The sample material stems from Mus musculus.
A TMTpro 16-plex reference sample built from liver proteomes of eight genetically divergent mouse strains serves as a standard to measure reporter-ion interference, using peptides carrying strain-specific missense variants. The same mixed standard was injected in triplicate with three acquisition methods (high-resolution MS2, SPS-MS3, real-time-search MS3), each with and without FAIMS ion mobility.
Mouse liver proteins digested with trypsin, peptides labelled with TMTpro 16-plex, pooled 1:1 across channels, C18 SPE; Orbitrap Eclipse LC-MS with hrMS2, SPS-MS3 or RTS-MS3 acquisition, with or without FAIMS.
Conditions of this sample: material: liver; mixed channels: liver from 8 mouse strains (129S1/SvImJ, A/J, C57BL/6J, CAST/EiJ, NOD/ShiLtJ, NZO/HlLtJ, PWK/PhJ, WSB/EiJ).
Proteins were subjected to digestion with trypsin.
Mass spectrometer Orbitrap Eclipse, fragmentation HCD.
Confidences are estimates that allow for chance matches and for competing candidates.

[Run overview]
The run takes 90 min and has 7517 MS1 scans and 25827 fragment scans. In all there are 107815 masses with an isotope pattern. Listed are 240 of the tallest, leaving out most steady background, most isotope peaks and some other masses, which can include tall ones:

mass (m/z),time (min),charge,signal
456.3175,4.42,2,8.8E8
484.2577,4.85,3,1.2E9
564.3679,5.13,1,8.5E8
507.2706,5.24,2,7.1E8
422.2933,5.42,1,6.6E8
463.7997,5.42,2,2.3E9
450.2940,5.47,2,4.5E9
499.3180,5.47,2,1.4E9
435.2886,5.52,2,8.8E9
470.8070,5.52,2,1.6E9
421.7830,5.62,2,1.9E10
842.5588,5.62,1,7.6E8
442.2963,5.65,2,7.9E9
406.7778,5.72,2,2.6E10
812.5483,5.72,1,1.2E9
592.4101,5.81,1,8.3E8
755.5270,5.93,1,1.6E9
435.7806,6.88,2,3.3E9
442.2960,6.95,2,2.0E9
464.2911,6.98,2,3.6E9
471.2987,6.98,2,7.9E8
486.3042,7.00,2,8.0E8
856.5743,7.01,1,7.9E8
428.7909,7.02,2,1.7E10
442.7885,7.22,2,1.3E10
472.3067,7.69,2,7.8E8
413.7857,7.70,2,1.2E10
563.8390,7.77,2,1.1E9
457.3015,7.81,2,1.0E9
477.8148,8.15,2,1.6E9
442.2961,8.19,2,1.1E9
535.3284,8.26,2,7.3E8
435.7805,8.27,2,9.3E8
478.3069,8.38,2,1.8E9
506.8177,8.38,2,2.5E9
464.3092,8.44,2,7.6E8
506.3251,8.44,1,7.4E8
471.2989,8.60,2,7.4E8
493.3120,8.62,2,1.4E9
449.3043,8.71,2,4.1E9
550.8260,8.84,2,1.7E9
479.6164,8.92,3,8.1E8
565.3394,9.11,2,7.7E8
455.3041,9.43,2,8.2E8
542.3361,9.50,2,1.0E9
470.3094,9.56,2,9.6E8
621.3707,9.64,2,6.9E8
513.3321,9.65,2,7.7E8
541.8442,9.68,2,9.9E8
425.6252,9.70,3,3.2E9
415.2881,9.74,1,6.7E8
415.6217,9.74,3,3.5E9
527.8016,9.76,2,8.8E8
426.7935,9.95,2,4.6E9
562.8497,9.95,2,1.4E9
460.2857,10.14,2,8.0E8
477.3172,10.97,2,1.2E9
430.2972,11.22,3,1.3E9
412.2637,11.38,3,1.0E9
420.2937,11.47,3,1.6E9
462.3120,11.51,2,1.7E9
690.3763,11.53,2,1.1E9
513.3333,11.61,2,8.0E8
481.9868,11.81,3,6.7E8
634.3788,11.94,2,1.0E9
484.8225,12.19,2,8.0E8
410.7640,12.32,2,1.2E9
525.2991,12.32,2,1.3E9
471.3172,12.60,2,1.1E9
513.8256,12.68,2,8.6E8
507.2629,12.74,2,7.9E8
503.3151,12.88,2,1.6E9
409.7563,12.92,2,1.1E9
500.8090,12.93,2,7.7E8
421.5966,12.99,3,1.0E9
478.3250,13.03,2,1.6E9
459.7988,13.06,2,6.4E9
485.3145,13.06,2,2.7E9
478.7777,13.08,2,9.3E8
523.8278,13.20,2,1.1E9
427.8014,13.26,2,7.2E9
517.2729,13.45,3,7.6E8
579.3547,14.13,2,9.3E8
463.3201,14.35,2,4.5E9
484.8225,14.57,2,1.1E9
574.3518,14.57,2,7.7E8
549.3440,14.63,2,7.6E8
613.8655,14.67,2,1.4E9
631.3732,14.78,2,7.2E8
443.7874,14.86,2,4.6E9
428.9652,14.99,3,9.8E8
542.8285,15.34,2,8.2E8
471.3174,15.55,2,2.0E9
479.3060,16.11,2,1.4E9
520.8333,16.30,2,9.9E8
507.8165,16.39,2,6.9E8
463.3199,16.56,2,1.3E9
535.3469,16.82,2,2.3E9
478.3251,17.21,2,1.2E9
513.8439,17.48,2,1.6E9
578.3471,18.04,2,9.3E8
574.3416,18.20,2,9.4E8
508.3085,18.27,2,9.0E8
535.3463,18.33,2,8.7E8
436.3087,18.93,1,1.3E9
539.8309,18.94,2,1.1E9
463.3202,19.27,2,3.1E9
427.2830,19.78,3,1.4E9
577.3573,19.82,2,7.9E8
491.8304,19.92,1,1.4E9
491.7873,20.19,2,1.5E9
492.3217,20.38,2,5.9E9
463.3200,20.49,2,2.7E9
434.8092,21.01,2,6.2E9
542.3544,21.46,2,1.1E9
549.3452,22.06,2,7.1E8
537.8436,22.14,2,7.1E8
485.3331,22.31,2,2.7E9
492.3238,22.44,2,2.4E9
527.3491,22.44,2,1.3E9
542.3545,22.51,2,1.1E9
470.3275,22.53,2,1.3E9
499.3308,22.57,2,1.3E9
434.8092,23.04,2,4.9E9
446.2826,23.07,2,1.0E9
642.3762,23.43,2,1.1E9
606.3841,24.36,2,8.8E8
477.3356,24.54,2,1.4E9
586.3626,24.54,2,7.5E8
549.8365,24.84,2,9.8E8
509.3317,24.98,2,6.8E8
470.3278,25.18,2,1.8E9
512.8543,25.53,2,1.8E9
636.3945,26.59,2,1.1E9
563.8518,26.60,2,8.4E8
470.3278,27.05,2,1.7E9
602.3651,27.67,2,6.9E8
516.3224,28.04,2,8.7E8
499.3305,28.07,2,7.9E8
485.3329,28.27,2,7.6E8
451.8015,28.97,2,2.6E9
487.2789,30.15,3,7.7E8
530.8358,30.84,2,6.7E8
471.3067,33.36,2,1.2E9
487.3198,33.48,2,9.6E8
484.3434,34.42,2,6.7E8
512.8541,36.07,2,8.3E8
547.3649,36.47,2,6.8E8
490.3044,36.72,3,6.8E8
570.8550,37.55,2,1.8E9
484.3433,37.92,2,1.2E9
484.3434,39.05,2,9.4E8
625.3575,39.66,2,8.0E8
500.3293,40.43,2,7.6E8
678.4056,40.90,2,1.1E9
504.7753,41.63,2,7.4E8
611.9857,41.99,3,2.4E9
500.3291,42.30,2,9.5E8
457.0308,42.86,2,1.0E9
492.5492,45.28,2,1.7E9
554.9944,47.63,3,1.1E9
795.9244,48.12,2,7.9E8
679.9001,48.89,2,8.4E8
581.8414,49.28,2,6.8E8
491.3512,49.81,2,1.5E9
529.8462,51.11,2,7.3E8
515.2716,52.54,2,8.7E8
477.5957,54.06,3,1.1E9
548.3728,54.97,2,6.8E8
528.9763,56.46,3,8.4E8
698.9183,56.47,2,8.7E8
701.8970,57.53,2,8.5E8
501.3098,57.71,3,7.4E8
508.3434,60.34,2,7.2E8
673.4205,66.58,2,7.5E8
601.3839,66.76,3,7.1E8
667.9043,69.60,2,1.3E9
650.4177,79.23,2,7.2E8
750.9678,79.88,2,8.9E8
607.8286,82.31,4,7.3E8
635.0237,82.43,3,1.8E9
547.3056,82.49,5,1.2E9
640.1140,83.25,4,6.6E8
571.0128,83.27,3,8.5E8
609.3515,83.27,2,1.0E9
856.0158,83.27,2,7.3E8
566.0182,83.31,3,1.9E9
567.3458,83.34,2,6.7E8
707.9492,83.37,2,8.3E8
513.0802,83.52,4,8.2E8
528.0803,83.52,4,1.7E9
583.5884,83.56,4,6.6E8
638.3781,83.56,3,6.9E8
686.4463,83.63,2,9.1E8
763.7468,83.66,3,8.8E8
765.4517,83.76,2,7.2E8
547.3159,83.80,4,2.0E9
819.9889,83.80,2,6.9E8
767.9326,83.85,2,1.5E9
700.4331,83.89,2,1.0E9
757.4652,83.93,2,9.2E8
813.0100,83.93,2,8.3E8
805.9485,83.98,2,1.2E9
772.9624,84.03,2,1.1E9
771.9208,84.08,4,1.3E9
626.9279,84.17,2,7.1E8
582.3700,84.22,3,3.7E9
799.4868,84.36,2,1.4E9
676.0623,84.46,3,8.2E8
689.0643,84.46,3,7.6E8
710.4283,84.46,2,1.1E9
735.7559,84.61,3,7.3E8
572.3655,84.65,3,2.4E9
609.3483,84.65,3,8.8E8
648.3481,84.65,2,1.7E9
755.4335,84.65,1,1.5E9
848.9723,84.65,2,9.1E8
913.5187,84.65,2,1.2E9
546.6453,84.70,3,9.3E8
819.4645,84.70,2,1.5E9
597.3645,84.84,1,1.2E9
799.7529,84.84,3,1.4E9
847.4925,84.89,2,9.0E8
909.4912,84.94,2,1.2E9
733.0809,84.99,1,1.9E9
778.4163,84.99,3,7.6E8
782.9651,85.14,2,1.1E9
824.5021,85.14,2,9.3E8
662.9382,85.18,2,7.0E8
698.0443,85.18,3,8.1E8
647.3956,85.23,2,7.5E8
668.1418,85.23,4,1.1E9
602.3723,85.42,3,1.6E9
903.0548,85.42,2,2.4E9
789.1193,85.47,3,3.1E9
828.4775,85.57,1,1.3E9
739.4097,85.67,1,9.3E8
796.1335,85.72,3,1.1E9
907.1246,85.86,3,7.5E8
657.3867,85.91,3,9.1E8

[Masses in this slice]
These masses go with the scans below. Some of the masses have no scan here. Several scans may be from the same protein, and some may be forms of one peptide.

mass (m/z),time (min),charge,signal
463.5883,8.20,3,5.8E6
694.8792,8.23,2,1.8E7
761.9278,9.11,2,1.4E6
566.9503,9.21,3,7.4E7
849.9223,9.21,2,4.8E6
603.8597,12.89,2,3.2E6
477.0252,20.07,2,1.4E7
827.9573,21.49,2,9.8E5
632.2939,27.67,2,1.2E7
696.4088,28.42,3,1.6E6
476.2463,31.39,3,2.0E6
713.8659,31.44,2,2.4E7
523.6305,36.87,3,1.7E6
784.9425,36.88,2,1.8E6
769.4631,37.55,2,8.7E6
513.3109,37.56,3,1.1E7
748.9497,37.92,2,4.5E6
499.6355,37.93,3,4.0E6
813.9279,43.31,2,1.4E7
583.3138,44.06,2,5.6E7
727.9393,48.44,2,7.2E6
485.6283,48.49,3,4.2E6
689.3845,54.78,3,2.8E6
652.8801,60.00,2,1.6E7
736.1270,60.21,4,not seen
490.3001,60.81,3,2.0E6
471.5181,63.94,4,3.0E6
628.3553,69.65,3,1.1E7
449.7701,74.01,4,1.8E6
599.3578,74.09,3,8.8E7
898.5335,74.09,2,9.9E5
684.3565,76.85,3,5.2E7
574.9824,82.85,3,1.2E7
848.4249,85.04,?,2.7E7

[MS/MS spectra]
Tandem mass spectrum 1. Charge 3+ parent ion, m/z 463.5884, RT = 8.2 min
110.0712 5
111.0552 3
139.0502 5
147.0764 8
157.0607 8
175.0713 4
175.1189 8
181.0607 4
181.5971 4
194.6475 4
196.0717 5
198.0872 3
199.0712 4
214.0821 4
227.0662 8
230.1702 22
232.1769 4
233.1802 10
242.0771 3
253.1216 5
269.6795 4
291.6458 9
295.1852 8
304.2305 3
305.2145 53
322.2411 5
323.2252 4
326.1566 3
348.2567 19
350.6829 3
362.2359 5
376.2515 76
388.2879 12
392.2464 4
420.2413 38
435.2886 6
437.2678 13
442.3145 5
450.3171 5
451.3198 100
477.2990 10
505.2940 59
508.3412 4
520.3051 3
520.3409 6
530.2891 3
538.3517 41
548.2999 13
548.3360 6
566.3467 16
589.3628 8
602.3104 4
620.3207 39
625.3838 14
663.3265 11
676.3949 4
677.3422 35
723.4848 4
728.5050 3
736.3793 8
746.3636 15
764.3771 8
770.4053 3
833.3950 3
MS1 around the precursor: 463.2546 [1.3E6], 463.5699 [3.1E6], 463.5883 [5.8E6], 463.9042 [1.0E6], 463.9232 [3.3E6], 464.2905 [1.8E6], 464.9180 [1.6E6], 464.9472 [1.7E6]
Best match: [TMTpro]-AEDGSSSK[TMTpro] (confident, 99%)
From: Ribosome-binding protein 1 (Rrbp1, Q99PL5)
Assigned peaks:
mz,ion
451.3198,y1
538.3517,y2
269.6795,y2^2
625.3838,y3
376.2515,b1
505.2940,b2
620.3207,b3
677.3422,b4
764.3771,b5
520.3409,y2-H2O
602.3104,b3-H2O
746.3636,b5-H2O
833.3950,b6-H2O
348.2567,a1
477.2990,a2
736.3793,a5
147.0764,internal SS-CO
157.0607,internal SS-H2O
175.0713,internal SS
305.2145,intact tag

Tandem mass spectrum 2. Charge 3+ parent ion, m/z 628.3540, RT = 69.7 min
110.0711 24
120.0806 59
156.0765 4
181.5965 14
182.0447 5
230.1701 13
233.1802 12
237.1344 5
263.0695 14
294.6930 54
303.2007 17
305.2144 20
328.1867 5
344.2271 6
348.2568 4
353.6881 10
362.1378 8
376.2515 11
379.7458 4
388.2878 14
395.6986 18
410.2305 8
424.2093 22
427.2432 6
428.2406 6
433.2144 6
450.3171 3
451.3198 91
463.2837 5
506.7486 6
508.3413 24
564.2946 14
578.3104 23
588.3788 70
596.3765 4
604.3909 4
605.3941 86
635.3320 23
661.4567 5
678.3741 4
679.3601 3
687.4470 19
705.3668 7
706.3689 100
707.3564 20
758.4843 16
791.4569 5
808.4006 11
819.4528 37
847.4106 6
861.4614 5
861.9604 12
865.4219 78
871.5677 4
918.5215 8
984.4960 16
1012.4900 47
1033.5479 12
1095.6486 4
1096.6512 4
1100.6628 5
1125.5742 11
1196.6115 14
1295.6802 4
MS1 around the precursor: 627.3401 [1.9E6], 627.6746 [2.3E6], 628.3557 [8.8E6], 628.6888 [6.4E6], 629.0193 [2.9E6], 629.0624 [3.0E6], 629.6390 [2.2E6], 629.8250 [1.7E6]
Best match: [TMTpro]-ASDETGFIAVHK[TMTpro] (confident, 99%)
From: Bifunctional epoxide hydrolase 2 (Ephx2, P34914)
Assigned peaks:
mz,ion
451.3198,y1
588.3788,y2
294.6930,y2^2
687.4470,y3
344.2271,y3^2
758.4843,y4
379.7458,y4^2
871.5677,y5
376.2515,b1
463.2837,b2
578.3104,b3
707.3564,b4
808.4006,b5
865.4219,b6
1012.4900,b7
1125.5742,b8
1196.6115,b9
1295.6802,b10
847.4106,b6-H2O
348.2568,a1
679.3601,a4
984.4960,a7
237.1344,internal VH
110.0711,imm(H)
120.0806,imm(F)
305.2144,intact tag

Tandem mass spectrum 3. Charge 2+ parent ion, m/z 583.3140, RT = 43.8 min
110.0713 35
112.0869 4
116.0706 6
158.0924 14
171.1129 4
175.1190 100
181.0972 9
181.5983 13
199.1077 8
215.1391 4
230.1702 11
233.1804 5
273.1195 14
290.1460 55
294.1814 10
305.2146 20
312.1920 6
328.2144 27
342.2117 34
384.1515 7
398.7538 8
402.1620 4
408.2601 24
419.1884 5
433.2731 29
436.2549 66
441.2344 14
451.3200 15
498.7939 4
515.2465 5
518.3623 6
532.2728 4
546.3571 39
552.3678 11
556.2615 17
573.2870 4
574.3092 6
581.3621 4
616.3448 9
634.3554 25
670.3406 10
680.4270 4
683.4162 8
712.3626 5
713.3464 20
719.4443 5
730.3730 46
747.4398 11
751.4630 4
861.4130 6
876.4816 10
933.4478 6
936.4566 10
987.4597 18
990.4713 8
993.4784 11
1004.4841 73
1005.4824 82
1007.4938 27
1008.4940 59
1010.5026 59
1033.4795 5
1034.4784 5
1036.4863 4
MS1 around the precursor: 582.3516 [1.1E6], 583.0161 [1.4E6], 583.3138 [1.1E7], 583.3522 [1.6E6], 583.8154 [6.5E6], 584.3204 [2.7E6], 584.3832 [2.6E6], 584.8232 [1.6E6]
Best match: [TMTpro]-MPTLEDR (confident, 99%)
From: Cytochrome P450 2F2 (Cyp2f2, P33267)
Assigned peaks:
mz,ion
175.1190,y1
290.1460,y2
419.1884,y3
532.2728,y4
730.3730,y6
436.2549,b1
634.3554,b3
747.4398,b4
876.4816,b5
158.0924,y1-NH3
273.1195,y2-NH3
402.1620,y3-NH3
515.2465,y4-NH3
712.3626,y6-H2O
713.3464,y6-NH3
616.3448,b3-H2O
408.2601,a1
719.4443,a4
574.3092,precursor-H2O^2
294.1814,internal PTL-H2O
312.1920,internal PTL
441.2344,internal PTLE
556.2615,internal PTLED
112.0869,imm(R-NH3)
305.2146,intact tag

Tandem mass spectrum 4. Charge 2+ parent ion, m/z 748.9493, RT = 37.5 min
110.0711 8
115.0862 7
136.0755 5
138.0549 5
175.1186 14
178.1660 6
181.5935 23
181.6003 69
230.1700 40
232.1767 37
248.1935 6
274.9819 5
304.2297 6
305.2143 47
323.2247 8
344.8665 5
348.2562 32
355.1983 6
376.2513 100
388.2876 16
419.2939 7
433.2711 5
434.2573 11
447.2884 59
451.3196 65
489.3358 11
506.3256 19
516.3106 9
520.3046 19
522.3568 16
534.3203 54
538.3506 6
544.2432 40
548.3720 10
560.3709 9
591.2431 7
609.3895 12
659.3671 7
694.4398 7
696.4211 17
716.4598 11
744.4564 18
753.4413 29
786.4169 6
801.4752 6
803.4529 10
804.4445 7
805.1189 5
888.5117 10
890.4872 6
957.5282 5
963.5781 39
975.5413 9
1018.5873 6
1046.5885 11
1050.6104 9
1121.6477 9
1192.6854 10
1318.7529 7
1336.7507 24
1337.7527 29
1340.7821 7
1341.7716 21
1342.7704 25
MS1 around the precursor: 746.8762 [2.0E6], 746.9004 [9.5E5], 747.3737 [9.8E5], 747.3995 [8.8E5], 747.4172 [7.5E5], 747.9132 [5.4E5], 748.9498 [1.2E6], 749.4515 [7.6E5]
Best match: [TMTpro]-AASPLGSSAK[TMTpro] (confident, 99%)
From: a variant or close relative of Ribosome-binding protein 1 (Rrbp1, Q99PL5)
Assigned peaks:
mz,ion
451.3196,y1
522.3568,y2
609.3895,y3
696.4211,y4
753.4413,y5
963.5781,y7
1050.6104,y8
1121.6477,y9
376.2513,b1
447.2884,b2
534.3203,b3
744.4564,b5
801.4752,b6
888.5117,b7
975.5413,b8
1046.5885,b9
516.3106,b3-H2O
957.5282,b8-H2O
348.2562,a1
419.2939,a2
506.3256,a3
716.4598,a5
1018.5873,a9
355.1983,internal SPLG
305.2143,intact tag

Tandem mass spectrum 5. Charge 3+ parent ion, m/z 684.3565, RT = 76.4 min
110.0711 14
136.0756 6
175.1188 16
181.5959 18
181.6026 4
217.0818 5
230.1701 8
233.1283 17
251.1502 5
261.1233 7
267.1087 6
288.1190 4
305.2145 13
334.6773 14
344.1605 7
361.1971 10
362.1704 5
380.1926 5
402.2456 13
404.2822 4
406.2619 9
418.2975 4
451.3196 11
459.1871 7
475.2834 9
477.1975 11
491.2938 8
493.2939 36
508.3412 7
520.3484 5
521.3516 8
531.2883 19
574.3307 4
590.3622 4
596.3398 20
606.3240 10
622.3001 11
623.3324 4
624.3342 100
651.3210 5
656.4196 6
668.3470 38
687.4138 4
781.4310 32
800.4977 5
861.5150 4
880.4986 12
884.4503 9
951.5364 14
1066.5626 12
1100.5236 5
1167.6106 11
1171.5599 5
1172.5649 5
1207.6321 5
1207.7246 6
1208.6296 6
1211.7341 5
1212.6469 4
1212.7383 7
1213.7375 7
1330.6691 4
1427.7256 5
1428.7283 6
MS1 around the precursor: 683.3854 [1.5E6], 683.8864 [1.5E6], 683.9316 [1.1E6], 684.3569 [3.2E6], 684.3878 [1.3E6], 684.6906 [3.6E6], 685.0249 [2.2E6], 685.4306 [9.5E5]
Best match: [TMTpro]-TSMPYTDAVIHEVQR (confident, 99%)
From: Cytochrome P450 2F2 (Cyp2f2, P33267)
Assigned peaks:
mz,ion
175.1188,y1
402.2456,y3
531.2883,y4
668.3470,y5
334.6773,y5^2
781.4310,y6
880.4986,y7
951.5364,y8
1066.5626,y9
1167.6106,y10
1330.6691,y11
1427.7256,y12
406.2619,b1
493.2939,b2
624.3342,b3
884.4503,b5
1100.5236,b7
1171.5599,b8
651.3210,y5-NH3
475.2834,b2-H2O
606.3240,b3-H2O
596.3398,a3
217.0818,internal TD
233.1283,internal PY-CO
251.1502,internal IH
261.1233,internal PY
267.1087,internal HE
288.1190,internal TDA
344.1605,internal PYT-H2O
362.1704,internal PYT
380.1926,internal IHE
477.1975,internal PYTD
110.0711,imm(H)
136.0756,imm(Y)
305.2145,intact tag
1172.5649,b8 13C
1428.7283,y12 13C

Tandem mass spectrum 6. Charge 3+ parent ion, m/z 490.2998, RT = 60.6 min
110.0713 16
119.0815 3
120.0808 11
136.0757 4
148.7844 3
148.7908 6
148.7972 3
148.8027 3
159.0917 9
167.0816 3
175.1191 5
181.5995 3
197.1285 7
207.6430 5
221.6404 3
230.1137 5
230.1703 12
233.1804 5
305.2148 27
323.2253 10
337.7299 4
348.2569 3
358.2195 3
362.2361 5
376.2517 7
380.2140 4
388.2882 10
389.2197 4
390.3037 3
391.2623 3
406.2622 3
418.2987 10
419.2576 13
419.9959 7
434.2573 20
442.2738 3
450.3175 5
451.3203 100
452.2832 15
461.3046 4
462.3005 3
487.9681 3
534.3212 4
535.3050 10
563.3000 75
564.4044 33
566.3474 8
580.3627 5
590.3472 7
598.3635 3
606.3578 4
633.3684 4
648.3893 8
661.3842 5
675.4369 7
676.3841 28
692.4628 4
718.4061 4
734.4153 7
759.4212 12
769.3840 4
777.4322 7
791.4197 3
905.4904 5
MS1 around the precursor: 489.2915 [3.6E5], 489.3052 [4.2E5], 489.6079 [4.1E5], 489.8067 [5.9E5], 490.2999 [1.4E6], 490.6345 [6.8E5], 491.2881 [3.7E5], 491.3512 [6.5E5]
Best match: [TMTpro]-EEITQLK[TMTpro] (confident, 98%)
From: Ribosome-binding protein 1 (Rrbp1, Q99PL5)
Assigned peaks:
mz,ion
451.3203,y1
564.4044,y2
692.4628,y3
434.2573,b1
563.3000,b2
676.3841,b3
777.4322,b4
905.4904,b5
675.4369,y3-NH3
759.4212,b4-H2O
406.2622,a1
535.3050,a2
648.3893,a3
230.1137,internal TQ
305.2148,intact tag

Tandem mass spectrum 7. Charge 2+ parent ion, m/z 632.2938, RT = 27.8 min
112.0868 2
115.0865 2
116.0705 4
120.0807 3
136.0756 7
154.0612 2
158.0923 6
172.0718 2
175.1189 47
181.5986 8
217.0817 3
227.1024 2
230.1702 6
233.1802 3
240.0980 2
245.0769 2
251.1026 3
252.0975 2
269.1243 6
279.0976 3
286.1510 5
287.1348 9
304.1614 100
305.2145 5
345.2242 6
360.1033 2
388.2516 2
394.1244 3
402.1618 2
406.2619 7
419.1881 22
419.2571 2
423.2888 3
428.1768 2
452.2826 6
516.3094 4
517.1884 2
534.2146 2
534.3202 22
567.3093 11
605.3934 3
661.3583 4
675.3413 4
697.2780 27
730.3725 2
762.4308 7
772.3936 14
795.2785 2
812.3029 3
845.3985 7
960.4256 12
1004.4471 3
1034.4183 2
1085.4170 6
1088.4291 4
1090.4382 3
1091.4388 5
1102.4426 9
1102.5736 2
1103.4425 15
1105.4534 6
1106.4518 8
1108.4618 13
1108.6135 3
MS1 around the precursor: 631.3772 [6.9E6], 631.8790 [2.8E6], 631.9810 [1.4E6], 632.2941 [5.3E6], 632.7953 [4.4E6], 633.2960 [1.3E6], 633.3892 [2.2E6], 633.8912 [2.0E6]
Best match: [TMTpro]-FDYDDER (confident, 99%)
From: Cytochrome P450 2F2 (Cyp2f2, P33267)
Assigned peaks:
mz,ion
175.1189,y1
304.1614,y2
419.1881,y3
534.2146,y4
697.2780,y5
812.3029,y6
452.2826,b1
567.3093,b2
730.3725,b3
845.3985,b4
960.4256,b5
158.0923,y1-NH3
286.1510,y2-H2O
287.1348,y2-NH3
402.1618,y3-NH3
517.1884,y4-NH3
795.2785,y6-NH3
217.0817,internal DE-CO
245.0769,internal DE
251.1026,internal DY-CO
279.0976,internal DY
360.1033,internal DDE
394.1244,internal DYD
112.0868,imm(R-NH3)
120.0807,imm(F)
136.0756,imm(Y)
305.2145,intact tag

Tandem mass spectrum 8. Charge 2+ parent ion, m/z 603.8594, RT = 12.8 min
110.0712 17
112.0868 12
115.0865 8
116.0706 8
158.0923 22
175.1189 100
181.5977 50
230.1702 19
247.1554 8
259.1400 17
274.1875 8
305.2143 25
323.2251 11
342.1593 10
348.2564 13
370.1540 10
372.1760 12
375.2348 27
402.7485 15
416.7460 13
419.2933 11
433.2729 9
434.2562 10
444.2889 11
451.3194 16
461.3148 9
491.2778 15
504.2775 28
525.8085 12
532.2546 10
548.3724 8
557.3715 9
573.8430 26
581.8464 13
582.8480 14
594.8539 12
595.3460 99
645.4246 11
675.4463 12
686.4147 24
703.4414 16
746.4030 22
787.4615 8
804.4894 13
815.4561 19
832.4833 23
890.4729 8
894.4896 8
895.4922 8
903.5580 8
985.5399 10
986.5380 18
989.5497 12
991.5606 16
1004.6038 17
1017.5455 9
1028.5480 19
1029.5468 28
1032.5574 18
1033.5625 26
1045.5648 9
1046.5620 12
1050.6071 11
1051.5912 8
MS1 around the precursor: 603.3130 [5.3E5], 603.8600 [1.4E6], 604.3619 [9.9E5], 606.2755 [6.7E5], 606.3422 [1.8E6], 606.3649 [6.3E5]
Best match: [TMTpro]-RLEEVTR (leaning, 75%)
From: Ribosome-binding protein 1 (Rrbp1, Q99PL5) (or a close relative), if the peptide is right
Assigned peaks:
mz,ion
175.1189,y1
375.2348,y3
504.2775,y4
746.4030,y6
461.3148,b1
703.4414,b3
832.4833,b4
416.7460,b4^2
158.0923,y1-NH3
259.1400,y2-NH3
557.3715,b2-NH3
686.4147,b3-NH3
815.4561,b4-NH3
675.4463,a3
804.4894,a4
594.8539,precursor-H2O^2
595.3460,precursor-NH3^2
372.1760,internal LEE
112.0868,imm(R-NH3)
305.2143,intact tag

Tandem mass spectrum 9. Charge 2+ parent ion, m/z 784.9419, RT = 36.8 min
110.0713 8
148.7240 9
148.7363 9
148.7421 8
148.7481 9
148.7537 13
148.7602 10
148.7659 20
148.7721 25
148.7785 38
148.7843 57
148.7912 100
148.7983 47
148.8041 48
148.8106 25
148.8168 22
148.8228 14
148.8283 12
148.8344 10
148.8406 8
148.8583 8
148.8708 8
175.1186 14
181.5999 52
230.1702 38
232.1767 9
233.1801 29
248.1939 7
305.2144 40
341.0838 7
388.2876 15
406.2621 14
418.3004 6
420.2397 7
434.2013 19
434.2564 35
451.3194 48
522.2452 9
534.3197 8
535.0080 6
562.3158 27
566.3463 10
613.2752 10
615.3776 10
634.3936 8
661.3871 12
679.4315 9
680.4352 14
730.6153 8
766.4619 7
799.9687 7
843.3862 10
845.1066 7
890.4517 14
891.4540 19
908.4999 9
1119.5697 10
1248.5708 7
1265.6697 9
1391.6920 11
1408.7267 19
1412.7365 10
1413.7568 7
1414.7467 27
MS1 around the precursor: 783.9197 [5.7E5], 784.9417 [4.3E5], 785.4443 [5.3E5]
Best match: [TMTpro]-EQVNDLDK[TMTpro] (confident, 98%)
From: Melanoma inhibitory activity protein 2 (Mia2, Q91ZV0)
Assigned peaks:
mz,ion
451.3194,y1
566.3463,y2
679.4315,y3
908.4999,y5
434.2564,b1
562.3158,b2
661.3871,b3
890.4517,b5
406.2621,a1
534.3197,a2
305.2144,intact tag

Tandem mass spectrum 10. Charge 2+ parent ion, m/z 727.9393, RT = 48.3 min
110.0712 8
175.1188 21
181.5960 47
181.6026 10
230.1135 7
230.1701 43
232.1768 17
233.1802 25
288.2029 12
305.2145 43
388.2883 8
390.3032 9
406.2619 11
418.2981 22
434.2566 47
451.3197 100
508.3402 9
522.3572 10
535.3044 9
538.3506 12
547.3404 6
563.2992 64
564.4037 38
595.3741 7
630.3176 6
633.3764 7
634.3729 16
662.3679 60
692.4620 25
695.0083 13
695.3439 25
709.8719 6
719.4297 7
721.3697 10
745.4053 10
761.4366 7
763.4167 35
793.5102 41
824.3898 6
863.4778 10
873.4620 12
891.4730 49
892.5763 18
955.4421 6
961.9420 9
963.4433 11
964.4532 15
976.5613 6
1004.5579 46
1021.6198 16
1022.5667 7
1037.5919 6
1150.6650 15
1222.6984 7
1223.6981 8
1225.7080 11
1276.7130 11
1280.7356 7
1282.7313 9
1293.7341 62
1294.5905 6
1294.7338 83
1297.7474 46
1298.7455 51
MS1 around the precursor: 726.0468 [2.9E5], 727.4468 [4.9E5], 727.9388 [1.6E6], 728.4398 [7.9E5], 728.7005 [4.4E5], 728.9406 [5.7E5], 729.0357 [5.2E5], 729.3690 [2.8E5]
Best match: [TMTpro]-EEVTQLK[TMTpro] (confident, 99%)
From: a variant or close relative of Ribosome-binding protein 1 (Rrbp1, Q99PL5)
Assigned peaks:
mz,ion
451.3197,y1
564.4037,y2
692.4620,y3
793.5102,y4
892.5763,y5
1021.6198,y6
434.2566,b1
563.2992,b2
662.3679,b3
763.4167,b4
891.4730,b5
1004.5579,b6
745.4053,b4-H2O
873.4620,b5-H2O
406.2619,a1
535.3044,a2
634.3729,a3
863.4778,a5
976.5613,a6
719.4297,precursor-NH3^2
230.1135,internal TQ
305.2145,intact tag

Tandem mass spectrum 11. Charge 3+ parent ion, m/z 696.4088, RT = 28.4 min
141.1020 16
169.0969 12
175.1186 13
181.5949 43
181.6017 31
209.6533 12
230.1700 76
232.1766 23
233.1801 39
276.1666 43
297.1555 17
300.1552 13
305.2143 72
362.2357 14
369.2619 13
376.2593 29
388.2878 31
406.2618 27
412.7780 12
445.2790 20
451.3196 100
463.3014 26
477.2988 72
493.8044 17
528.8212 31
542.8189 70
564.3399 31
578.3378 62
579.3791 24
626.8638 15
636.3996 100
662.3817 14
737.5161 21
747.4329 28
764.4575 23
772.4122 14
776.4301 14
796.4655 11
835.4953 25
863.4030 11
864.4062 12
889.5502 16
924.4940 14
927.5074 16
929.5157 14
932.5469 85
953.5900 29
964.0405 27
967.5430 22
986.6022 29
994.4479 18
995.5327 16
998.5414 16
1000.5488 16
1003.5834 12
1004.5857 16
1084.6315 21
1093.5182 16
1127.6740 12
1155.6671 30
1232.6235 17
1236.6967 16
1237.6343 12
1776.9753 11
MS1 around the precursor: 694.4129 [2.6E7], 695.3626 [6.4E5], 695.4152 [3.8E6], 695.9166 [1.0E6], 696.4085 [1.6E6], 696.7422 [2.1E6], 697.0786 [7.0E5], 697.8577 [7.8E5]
Best match: [TMTpro]-K[TMTpro]SEMAPAQGQK[TMTpro] (confident, 99%)
From: Ribosome-binding protein 1 (Rrbp1, Q99PL5)
Assigned peaks:
mz,ion
451.3196,y1
579.3791,y2
636.3996,y3
764.4575,y4
835.4953,y5
932.5469,y6
1003.5834,y7
737.5161,b1
369.2619,b1^2
412.7780,b2^2
953.5900,b3
477.2988,b3^2
1084.6315,b4
542.8189,b4^2
1155.6671,b5
578.3378,b5^2
626.8638,b6^2
662.3817,b7^2
747.4329,y4-NH3
1127.6740,a5
141.1020,internal AP-CO
169.0969,internal AP
297.1555,internal PAQ
305.2143,intact tag

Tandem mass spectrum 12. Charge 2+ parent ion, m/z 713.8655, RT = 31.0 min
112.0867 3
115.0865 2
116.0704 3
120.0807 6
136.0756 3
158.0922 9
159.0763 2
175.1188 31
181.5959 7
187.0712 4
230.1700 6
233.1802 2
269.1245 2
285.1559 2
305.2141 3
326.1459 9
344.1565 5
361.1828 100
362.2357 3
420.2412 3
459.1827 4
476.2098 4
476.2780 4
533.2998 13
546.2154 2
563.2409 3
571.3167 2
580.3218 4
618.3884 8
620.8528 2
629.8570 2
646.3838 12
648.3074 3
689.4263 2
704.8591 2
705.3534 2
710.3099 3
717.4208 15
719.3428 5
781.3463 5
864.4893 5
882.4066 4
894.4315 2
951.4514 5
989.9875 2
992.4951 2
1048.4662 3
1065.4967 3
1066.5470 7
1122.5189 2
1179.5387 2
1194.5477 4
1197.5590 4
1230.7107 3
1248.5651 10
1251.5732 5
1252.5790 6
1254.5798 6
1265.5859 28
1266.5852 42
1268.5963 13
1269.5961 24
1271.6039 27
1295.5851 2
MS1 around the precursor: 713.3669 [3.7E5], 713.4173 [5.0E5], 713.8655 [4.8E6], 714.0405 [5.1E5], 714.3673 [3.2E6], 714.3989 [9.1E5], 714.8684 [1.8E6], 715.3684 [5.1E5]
Best match: [TMTpro]-GNGIAFSDGER (confident, 99%)
From: Cytochrome P450 2F2 (Cyp2f2, P33267)
Assigned peaks:
mz,ion
175.1188,y1
361.1828,y3
476.2098,y4
563.2409,y5
710.3099,y6
781.3463,y7
894.4315,y8
951.4514,y9
1065.4967,y10
362.2357,b1
476.2780,b2
533.2998,b3
646.3838,b4
717.4208,b5
864.4893,b6
1066.5470,b8
158.0922,y1-NH3
344.1565,y3-NH3
459.1827,y4-NH3
546.2154,y5-NH3
1048.4662,y10-NH3
618.3884,a4
689.4263,a5
704.8591,precursor-H2O^2
705.3534,precursor-NH3^2
159.0763,internal GE-CO
187.0712,internal GE
285.1559,internal NGI
112.0867,imm(R-NH3)
120.0807,imm(F)
305.2141,intact tag

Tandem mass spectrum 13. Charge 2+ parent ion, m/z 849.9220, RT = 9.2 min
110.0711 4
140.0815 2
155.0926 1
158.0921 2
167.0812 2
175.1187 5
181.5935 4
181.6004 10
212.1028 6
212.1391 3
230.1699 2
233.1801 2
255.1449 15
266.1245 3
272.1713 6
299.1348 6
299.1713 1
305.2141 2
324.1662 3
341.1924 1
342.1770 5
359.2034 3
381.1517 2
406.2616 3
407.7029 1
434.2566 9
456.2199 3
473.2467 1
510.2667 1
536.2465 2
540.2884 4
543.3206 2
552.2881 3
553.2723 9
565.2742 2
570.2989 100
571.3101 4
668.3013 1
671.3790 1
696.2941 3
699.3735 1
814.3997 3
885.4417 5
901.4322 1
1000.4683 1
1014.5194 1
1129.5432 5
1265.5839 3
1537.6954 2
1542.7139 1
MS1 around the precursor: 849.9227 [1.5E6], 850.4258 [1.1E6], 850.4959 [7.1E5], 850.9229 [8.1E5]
Best match: [TMTpro]-EHQDSLDPNSPR (confident, 99%)
From: Cytochrome P450 2F2 (Cyp2f2, P33267)
Assigned peaks:
mz,ion
175.1187,y1
272.1713,y2
359.2034,y3
473.2467,y4
570.2989,y5
885.4417,y8
1000.4683,y9
1265.5839,y11
434.2566,b1
571.3101,b2
699.3735,b3
814.3997,b4
901.4322,b5
1014.5194,b6
1129.5432,b7
565.2742,b7^2
158.0921,y1-NH3
255.1449,y2-NH3
341.1924,y3-H2O
342.1770,y3-NH3
456.2199,y4-NH3
552.2881,y5-H2O
553.2723,y5-NH3
668.3013,y6-NH3
406.2616,a1
543.3206,a2
671.3790,a3
212.1028,internal PN
266.1245,internal HQ
299.1348,internal PNS
381.1517,internal HQD
110.0711,imm(H)
305.2141,intact tag

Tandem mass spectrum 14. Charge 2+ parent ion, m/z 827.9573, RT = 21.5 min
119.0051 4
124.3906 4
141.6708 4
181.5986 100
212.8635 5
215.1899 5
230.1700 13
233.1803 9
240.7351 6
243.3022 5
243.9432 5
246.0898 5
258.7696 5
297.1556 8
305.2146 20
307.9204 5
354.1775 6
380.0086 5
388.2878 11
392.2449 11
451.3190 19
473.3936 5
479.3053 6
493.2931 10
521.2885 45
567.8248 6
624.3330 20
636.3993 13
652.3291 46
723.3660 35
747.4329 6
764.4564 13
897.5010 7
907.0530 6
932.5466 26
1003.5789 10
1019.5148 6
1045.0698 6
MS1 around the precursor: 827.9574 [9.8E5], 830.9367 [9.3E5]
Compared with scan 11, the neutral mass is about 432.30 Da lighter. Shared peaks include scan 11's y1, y3, y4, y6 and y7. Moved by the same mass: that scan's b3 to 521.2885 (b2 here), b4 to 652.3291 (b3 here), b5 to 723.3660 (b4 here).
Best match: [TMTpro]-SEMAPAQGQK[TMTpro] (confident, 99%)
From: Ribosome-binding protein 1 (Rrbp1, Q99PL5)
Assigned peaks:
mz,ion
451.3190,y1
636.3993,y3
764.4564,y4
932.5466,y6
1003.5789,y7
392.2449,b1
521.2885,b2
652.3291,b3
723.3660,b4
1019.5148,b7
747.4329,y4-NH3
493.2931,a2
624.3330,a3
297.1556,internal PAQ
354.1775,internal PAQG
305.2146,intact tag

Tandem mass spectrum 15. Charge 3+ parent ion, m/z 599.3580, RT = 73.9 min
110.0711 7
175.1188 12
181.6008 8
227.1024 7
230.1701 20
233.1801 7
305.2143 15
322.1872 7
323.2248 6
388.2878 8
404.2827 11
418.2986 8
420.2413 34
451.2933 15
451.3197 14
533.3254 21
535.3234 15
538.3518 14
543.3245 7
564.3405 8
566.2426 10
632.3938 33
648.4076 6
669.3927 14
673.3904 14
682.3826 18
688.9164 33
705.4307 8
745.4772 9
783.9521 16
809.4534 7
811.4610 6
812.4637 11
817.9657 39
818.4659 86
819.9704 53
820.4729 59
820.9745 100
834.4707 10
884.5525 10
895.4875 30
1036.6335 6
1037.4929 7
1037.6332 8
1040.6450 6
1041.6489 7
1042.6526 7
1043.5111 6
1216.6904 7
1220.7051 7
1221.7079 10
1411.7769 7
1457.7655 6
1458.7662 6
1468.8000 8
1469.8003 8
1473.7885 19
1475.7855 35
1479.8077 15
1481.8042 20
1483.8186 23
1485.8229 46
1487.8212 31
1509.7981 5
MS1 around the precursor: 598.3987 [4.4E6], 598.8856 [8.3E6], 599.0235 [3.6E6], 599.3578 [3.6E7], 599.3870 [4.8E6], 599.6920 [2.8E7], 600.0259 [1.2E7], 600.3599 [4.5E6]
Best match: [TMTpro]-DIVLRPEMSK[TMTpro] (confident, 99%)
From: Bifunctional epoxide hydrolase 2 (Ephx2, P34914)
Assigned peaks:
mz,ion
451.3197,y1
538.3518,y2
669.3927,y3
895.4875,y5
688.9164,y9^2
420.2413,b1
533.3254,b2
632.3938,b3
745.4772,b4
451.2933,b5^2
564.3405,b7^2
884.5525,b5-NH3
305.2143,intact tag

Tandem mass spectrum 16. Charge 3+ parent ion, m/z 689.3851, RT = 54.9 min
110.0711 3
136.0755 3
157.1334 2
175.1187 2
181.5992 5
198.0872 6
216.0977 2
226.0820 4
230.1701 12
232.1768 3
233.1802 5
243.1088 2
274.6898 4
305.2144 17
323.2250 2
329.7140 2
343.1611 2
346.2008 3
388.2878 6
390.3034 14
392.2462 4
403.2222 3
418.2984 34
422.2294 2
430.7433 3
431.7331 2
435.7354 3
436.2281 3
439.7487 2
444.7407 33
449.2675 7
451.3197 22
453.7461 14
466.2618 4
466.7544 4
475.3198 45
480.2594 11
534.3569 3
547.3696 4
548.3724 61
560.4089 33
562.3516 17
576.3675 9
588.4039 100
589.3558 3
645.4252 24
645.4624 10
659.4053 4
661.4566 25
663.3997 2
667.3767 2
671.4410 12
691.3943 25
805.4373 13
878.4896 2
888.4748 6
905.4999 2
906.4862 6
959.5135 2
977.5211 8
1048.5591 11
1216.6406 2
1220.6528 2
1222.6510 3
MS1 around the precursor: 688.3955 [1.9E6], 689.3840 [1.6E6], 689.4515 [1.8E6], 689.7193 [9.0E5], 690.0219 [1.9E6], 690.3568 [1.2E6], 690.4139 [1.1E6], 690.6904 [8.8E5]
Best match: [TMTpro]-SGLENTAALDNQPK[TMTpro] (confident, 99%)
From: Melanoma inhibitory activity protein 2 (Mia2, Q91ZV0)
Assigned peaks:
mz,ion
451.3197,y1
548.3724,y2
274.6898,y2^2
905.4999,y5
392.2462,b1
449.2675,b2
562.3516,b3
691.3943,b4
805.4373,b5
906.4862,b6
977.5211,b7
1048.5591,b8
659.4053,y3-NH3
444.7407,y5-NH3^2
888.4748,b6-H2O
959.5135,b7-H2O
534.3569,a3
663.3997,a4
878.4896,a6
343.1611,internal LDN
305.2144,intact tag

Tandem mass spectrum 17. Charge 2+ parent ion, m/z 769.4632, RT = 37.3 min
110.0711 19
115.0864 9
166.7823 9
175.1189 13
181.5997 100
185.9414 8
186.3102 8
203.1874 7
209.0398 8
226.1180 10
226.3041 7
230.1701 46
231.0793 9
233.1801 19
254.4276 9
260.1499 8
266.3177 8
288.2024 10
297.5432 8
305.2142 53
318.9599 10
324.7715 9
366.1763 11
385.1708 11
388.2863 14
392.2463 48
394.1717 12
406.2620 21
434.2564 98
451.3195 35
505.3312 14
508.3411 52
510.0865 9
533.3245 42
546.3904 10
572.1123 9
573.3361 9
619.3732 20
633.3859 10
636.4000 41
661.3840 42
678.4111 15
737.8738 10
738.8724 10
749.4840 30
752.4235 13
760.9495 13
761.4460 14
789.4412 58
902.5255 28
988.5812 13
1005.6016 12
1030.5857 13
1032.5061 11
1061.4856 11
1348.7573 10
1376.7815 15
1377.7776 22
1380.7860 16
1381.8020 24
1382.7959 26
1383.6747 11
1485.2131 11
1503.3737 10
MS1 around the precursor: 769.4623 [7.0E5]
Best match: [TMTpro]-EVQQLQGK[TMTpro] (confident, 99%)
From: Ribosome-binding protein 1 (Rrbp1, Q99PL5)
Assigned peaks:
mz,ion
451.3195,y1
508.3411,y2
636.4000,y3
749.4840,y4
1005.6016,y6
434.2564,b1
533.3245,b2
661.3840,b3
789.4412,b4
902.5255,b5
1030.5857,b6
619.3732,y3-NH3
988.5812,y6-NH3
406.2620,a1
505.3312,a2
633.3859,a3
761.4460,a4
760.9495,precursor-NH3^2
305.2142,intact tag

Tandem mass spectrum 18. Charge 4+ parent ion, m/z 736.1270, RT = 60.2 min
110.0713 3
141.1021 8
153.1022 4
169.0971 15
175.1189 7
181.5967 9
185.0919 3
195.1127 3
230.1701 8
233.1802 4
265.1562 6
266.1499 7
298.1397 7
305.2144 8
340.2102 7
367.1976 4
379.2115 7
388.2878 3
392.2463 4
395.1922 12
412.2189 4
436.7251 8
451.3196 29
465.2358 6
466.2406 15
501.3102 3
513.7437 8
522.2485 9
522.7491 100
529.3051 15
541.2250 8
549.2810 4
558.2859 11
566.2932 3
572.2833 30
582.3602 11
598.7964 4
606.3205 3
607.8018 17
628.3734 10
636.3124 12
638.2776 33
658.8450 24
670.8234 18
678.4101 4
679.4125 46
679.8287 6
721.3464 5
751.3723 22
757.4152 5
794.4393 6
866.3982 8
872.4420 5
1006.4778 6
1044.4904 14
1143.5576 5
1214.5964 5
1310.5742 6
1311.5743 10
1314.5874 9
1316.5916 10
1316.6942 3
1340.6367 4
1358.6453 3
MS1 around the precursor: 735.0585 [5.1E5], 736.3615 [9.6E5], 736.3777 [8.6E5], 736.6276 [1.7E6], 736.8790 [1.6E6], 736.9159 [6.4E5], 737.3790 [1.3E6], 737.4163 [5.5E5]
Best match: [TMTpro]-SHVEDGDVAGSPAVPPAEQDPMK[TMTpro] (confident, 99%)
From: Ribosome-binding protein 1 (Rrbp1, Q99PL5)
Assigned peaks:
mz,ion
451.3196,y1
582.3602,y2
679.4125,y3
340.2102,y3^2
794.4393,y4
1316.6942,y9
658.8450,y9^2
392.2463,b1
529.3051,b2
265.1562,b2^2
628.3734,b3
757.4152,b4
379.2115,b4^2
872.4420,b5
436.7251,b5^2
465.2358,b6^2
1044.4904,b7
522.7491,b7^2
1143.5576,b8
572.2833,b8^2
1214.5964,b9
607.8018,b9^2
636.3124,b10^2
1358.6453,b11
679.8287,b11^2
513.7437,b7-H2O^2
598.7964,b9-H2O^2
1340.6367,b11-H2O
670.8234,b11-H2O^2
501.3102,a2
141.1021,internal PA-CO
169.0971,internal PA
185.0919,internal SP
195.1127,internal PP
266.1499,internal PPA
298.1397,internal PAE
395.1922,internal PPAE
541.2250,internal PAEQD
638.2776,internal PPAEQD
110.0713,imm(H)
305.2144,intact tag
Further peaks fit a co-eluting peptide: [TMTpro]-WDDGLDQYR/2 at m/z 736.36, with y1 175.1189, y3 466.2406, b2 606.3205, b3 721.3464, y6 751.3723, y7 866.3982, b6 1006.4778

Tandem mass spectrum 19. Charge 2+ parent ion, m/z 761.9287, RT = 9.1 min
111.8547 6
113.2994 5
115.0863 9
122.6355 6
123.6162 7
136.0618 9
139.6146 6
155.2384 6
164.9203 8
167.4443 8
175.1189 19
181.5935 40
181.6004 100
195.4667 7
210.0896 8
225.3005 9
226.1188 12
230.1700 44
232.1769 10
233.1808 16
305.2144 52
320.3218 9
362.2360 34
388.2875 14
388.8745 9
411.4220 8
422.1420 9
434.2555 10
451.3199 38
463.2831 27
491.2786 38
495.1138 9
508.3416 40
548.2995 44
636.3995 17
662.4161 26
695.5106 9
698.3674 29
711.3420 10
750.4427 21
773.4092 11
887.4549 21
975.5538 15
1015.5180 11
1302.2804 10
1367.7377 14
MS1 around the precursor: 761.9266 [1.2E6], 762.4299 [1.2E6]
Best match: [TMTpro]-GEGPQNQGK[TMTpro] (confident, 99%)
From: Ribosome-binding protein 1 (Rrbp1, Q99PL5)
Assigned peaks:
mz,ion
451.3199,y1
508.3416,y2
636.3995,y3
750.4427,y4
975.5538,y6
362.2360,b1
491.2786,b2
548.2995,b3
773.4092,b5
887.4549,b6
1015.5180,b7
463.2831,a2
305.2144,intact tag

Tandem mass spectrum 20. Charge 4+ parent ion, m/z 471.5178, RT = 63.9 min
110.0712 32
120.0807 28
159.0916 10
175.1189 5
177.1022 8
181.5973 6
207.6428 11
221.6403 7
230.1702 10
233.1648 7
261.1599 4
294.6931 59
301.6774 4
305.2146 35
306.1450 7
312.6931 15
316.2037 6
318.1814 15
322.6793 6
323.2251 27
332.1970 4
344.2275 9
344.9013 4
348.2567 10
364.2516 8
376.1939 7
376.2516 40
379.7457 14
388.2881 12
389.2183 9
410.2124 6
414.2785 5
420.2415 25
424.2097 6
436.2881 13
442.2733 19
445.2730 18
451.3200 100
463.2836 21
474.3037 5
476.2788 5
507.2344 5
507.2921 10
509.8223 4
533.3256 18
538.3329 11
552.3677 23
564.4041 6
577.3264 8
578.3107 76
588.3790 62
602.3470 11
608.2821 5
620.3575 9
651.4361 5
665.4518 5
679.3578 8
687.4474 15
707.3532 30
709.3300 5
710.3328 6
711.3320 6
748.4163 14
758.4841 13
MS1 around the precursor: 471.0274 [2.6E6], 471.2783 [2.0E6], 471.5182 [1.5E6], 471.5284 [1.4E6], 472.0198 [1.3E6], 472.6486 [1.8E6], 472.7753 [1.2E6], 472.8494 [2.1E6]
The same neutral mass as scan 2, in a different charge state, but 6 min earlier. The peaks in common include scan 2's b4, y1, y2, y2^2, y3, y3^2, y4 and y4^2.
Best match: [TMTpro]-ASDETGFIAVHK[TMTpro] (confident, 99%)
From: Bifunctional epoxide hydrolase 2 (Ephx2, P34914)
Assigned peaks:
mz,ion
451.3200,y1
588.3790,y2
294.6931,y2^2
687.4474,y3
344.2275,y3^2
758.4841,y4
379.7457,y4^2
436.2881,y5^2
509.8223,y6^2
538.3329,y7^2
376.2516,b1
463.2836,b2
578.3107,b3
707.3532,b4
445.2730,b2-H2O
348.2567,a1
679.3578,a4
233.1648,internal FI-CO
261.1599,internal FI
306.1450,internal TGF
318.1814,internal GFI
332.1970,internal FIA
389.2183,internal GFIA
110.0712,imm(H)
120.0807,imm(F)
305.2146,intact tag

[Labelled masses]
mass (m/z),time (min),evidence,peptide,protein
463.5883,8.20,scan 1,[TMTpro]-AEDGSSSK[TMTpro],Rrbp1
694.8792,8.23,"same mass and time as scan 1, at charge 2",[TMTpro]-AEDGSSSK[TMTpro],Rrbp1
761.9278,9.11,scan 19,[TMTpro]-GEGPQNQGK[TMTpro],Rrbp1
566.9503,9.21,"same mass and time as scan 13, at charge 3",[TMTpro]-EHQDSLDPNSPR,Cyp2f2
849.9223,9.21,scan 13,[TMTpro]-EHQDSLDPNSPR,Cyp2f2
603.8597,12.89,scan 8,[TMTpro]-RLEEVTR (uncertain),"Rrbp1 (or a close relative), if the peptide is right"
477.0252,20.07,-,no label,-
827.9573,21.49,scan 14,[TMTpro]-SEMAPAQGQK[TMTpro],Rrbp1
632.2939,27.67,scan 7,[TMTpro]-FDYDDER,Cyp2f2
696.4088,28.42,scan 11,[TMTpro]-K[TMTpro]SEMAPAQGQK[TMTpro],Rrbp1
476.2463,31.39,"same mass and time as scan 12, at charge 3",[TMTpro]-GNGIAFSDGER,Cyp2f2
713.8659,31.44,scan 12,[TMTpro]-GNGIAFSDGER,Cyp2f2
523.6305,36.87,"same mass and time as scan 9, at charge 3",[TMTpro]-EQVNDLDK[TMTpro],Mia2
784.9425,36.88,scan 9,[TMTpro]-EQVNDLDK[TMTpro],Mia2
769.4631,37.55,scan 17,[TMTpro]-EVQQLQGK[TMTpro],Rrbp1
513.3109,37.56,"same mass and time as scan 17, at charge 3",[TMTpro]-EVQQLQGK[TMTpro],Rrbp1
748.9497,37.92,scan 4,[TMTpro]-AASPLGSSAK[TMTpro],a variant or close relative of Rrbp1
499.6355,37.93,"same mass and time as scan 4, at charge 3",[TMTpro]-AASPLGSSAK[TMTpro],a variant or close relative of Rrbp1
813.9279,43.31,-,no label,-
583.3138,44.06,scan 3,[TMTpro]-MPTLEDR,Cyp2f2
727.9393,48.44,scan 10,[TMTpro]-EEVTQLK[TMTpro],a variant or close relative of Rrbp1
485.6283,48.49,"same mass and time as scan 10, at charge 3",[TMTpro]-EEVTQLK[TMTpro],a variant or close relative of Rrbp1
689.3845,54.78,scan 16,[TMTpro]-SGLENTAALDNQPK[TMTpro],Mia2
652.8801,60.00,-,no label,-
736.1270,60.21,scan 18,[TMTpro]-SHVEDGDVAGSPAVPPAEQDPMK[TMTpro],Rrbp1
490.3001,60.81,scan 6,[TMTpro]-EEITQLK[TMTpro],Rrbp1
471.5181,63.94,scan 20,[TMTpro]-ASDETGFIAVHK[TMTpro],Ephx2
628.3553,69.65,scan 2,[TMTpro]-ASDETGFIAVHK[TMTpro],Ephx2
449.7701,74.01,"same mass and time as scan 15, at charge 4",[TMTpro]-DIVLRPEMSK[TMTpro],Ephx2
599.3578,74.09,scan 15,[TMTpro]-DIVLRPEMSK[TMTpro],Ephx2
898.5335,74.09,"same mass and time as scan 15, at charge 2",[TMTpro]-DIVLRPEMSK[TMTpro],Ephx2
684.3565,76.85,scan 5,[TMTpro]-TSMPYTDAVIHEVQR,Cyp2f2
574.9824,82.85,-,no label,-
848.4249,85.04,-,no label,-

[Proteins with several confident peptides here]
- Scans 1, 4, 6, 10, 11, 14, 17, 18 and 19: 9 peptides of Ribosome-binding protein 1 (Rrbp1, Q99PL5) or of its close relatives. Scan 8 may belong here too.
- Scans 2, 15 and 20: 2 peptides of Bifunctional epoxide hydrolase 2 (Ephx2, P34914). These scans cover residues 409-420 and 495-504 of its 554 residues.
- Scans 3, 5, 7, 12 and 13: 5 peptides of Cytochrome P450 2F2 (Cyp2f2, P33267). These scans cover residues 110-120, 188-194, 251-262 and 337-358 of its 491 residues.
- Scans 9 and 16: 2 peptides of Melanoma inhibitory activity protein 2 (Mia2, Q91ZV0). These scans cover residues 831-838 and 892-905 of its 1396 residues.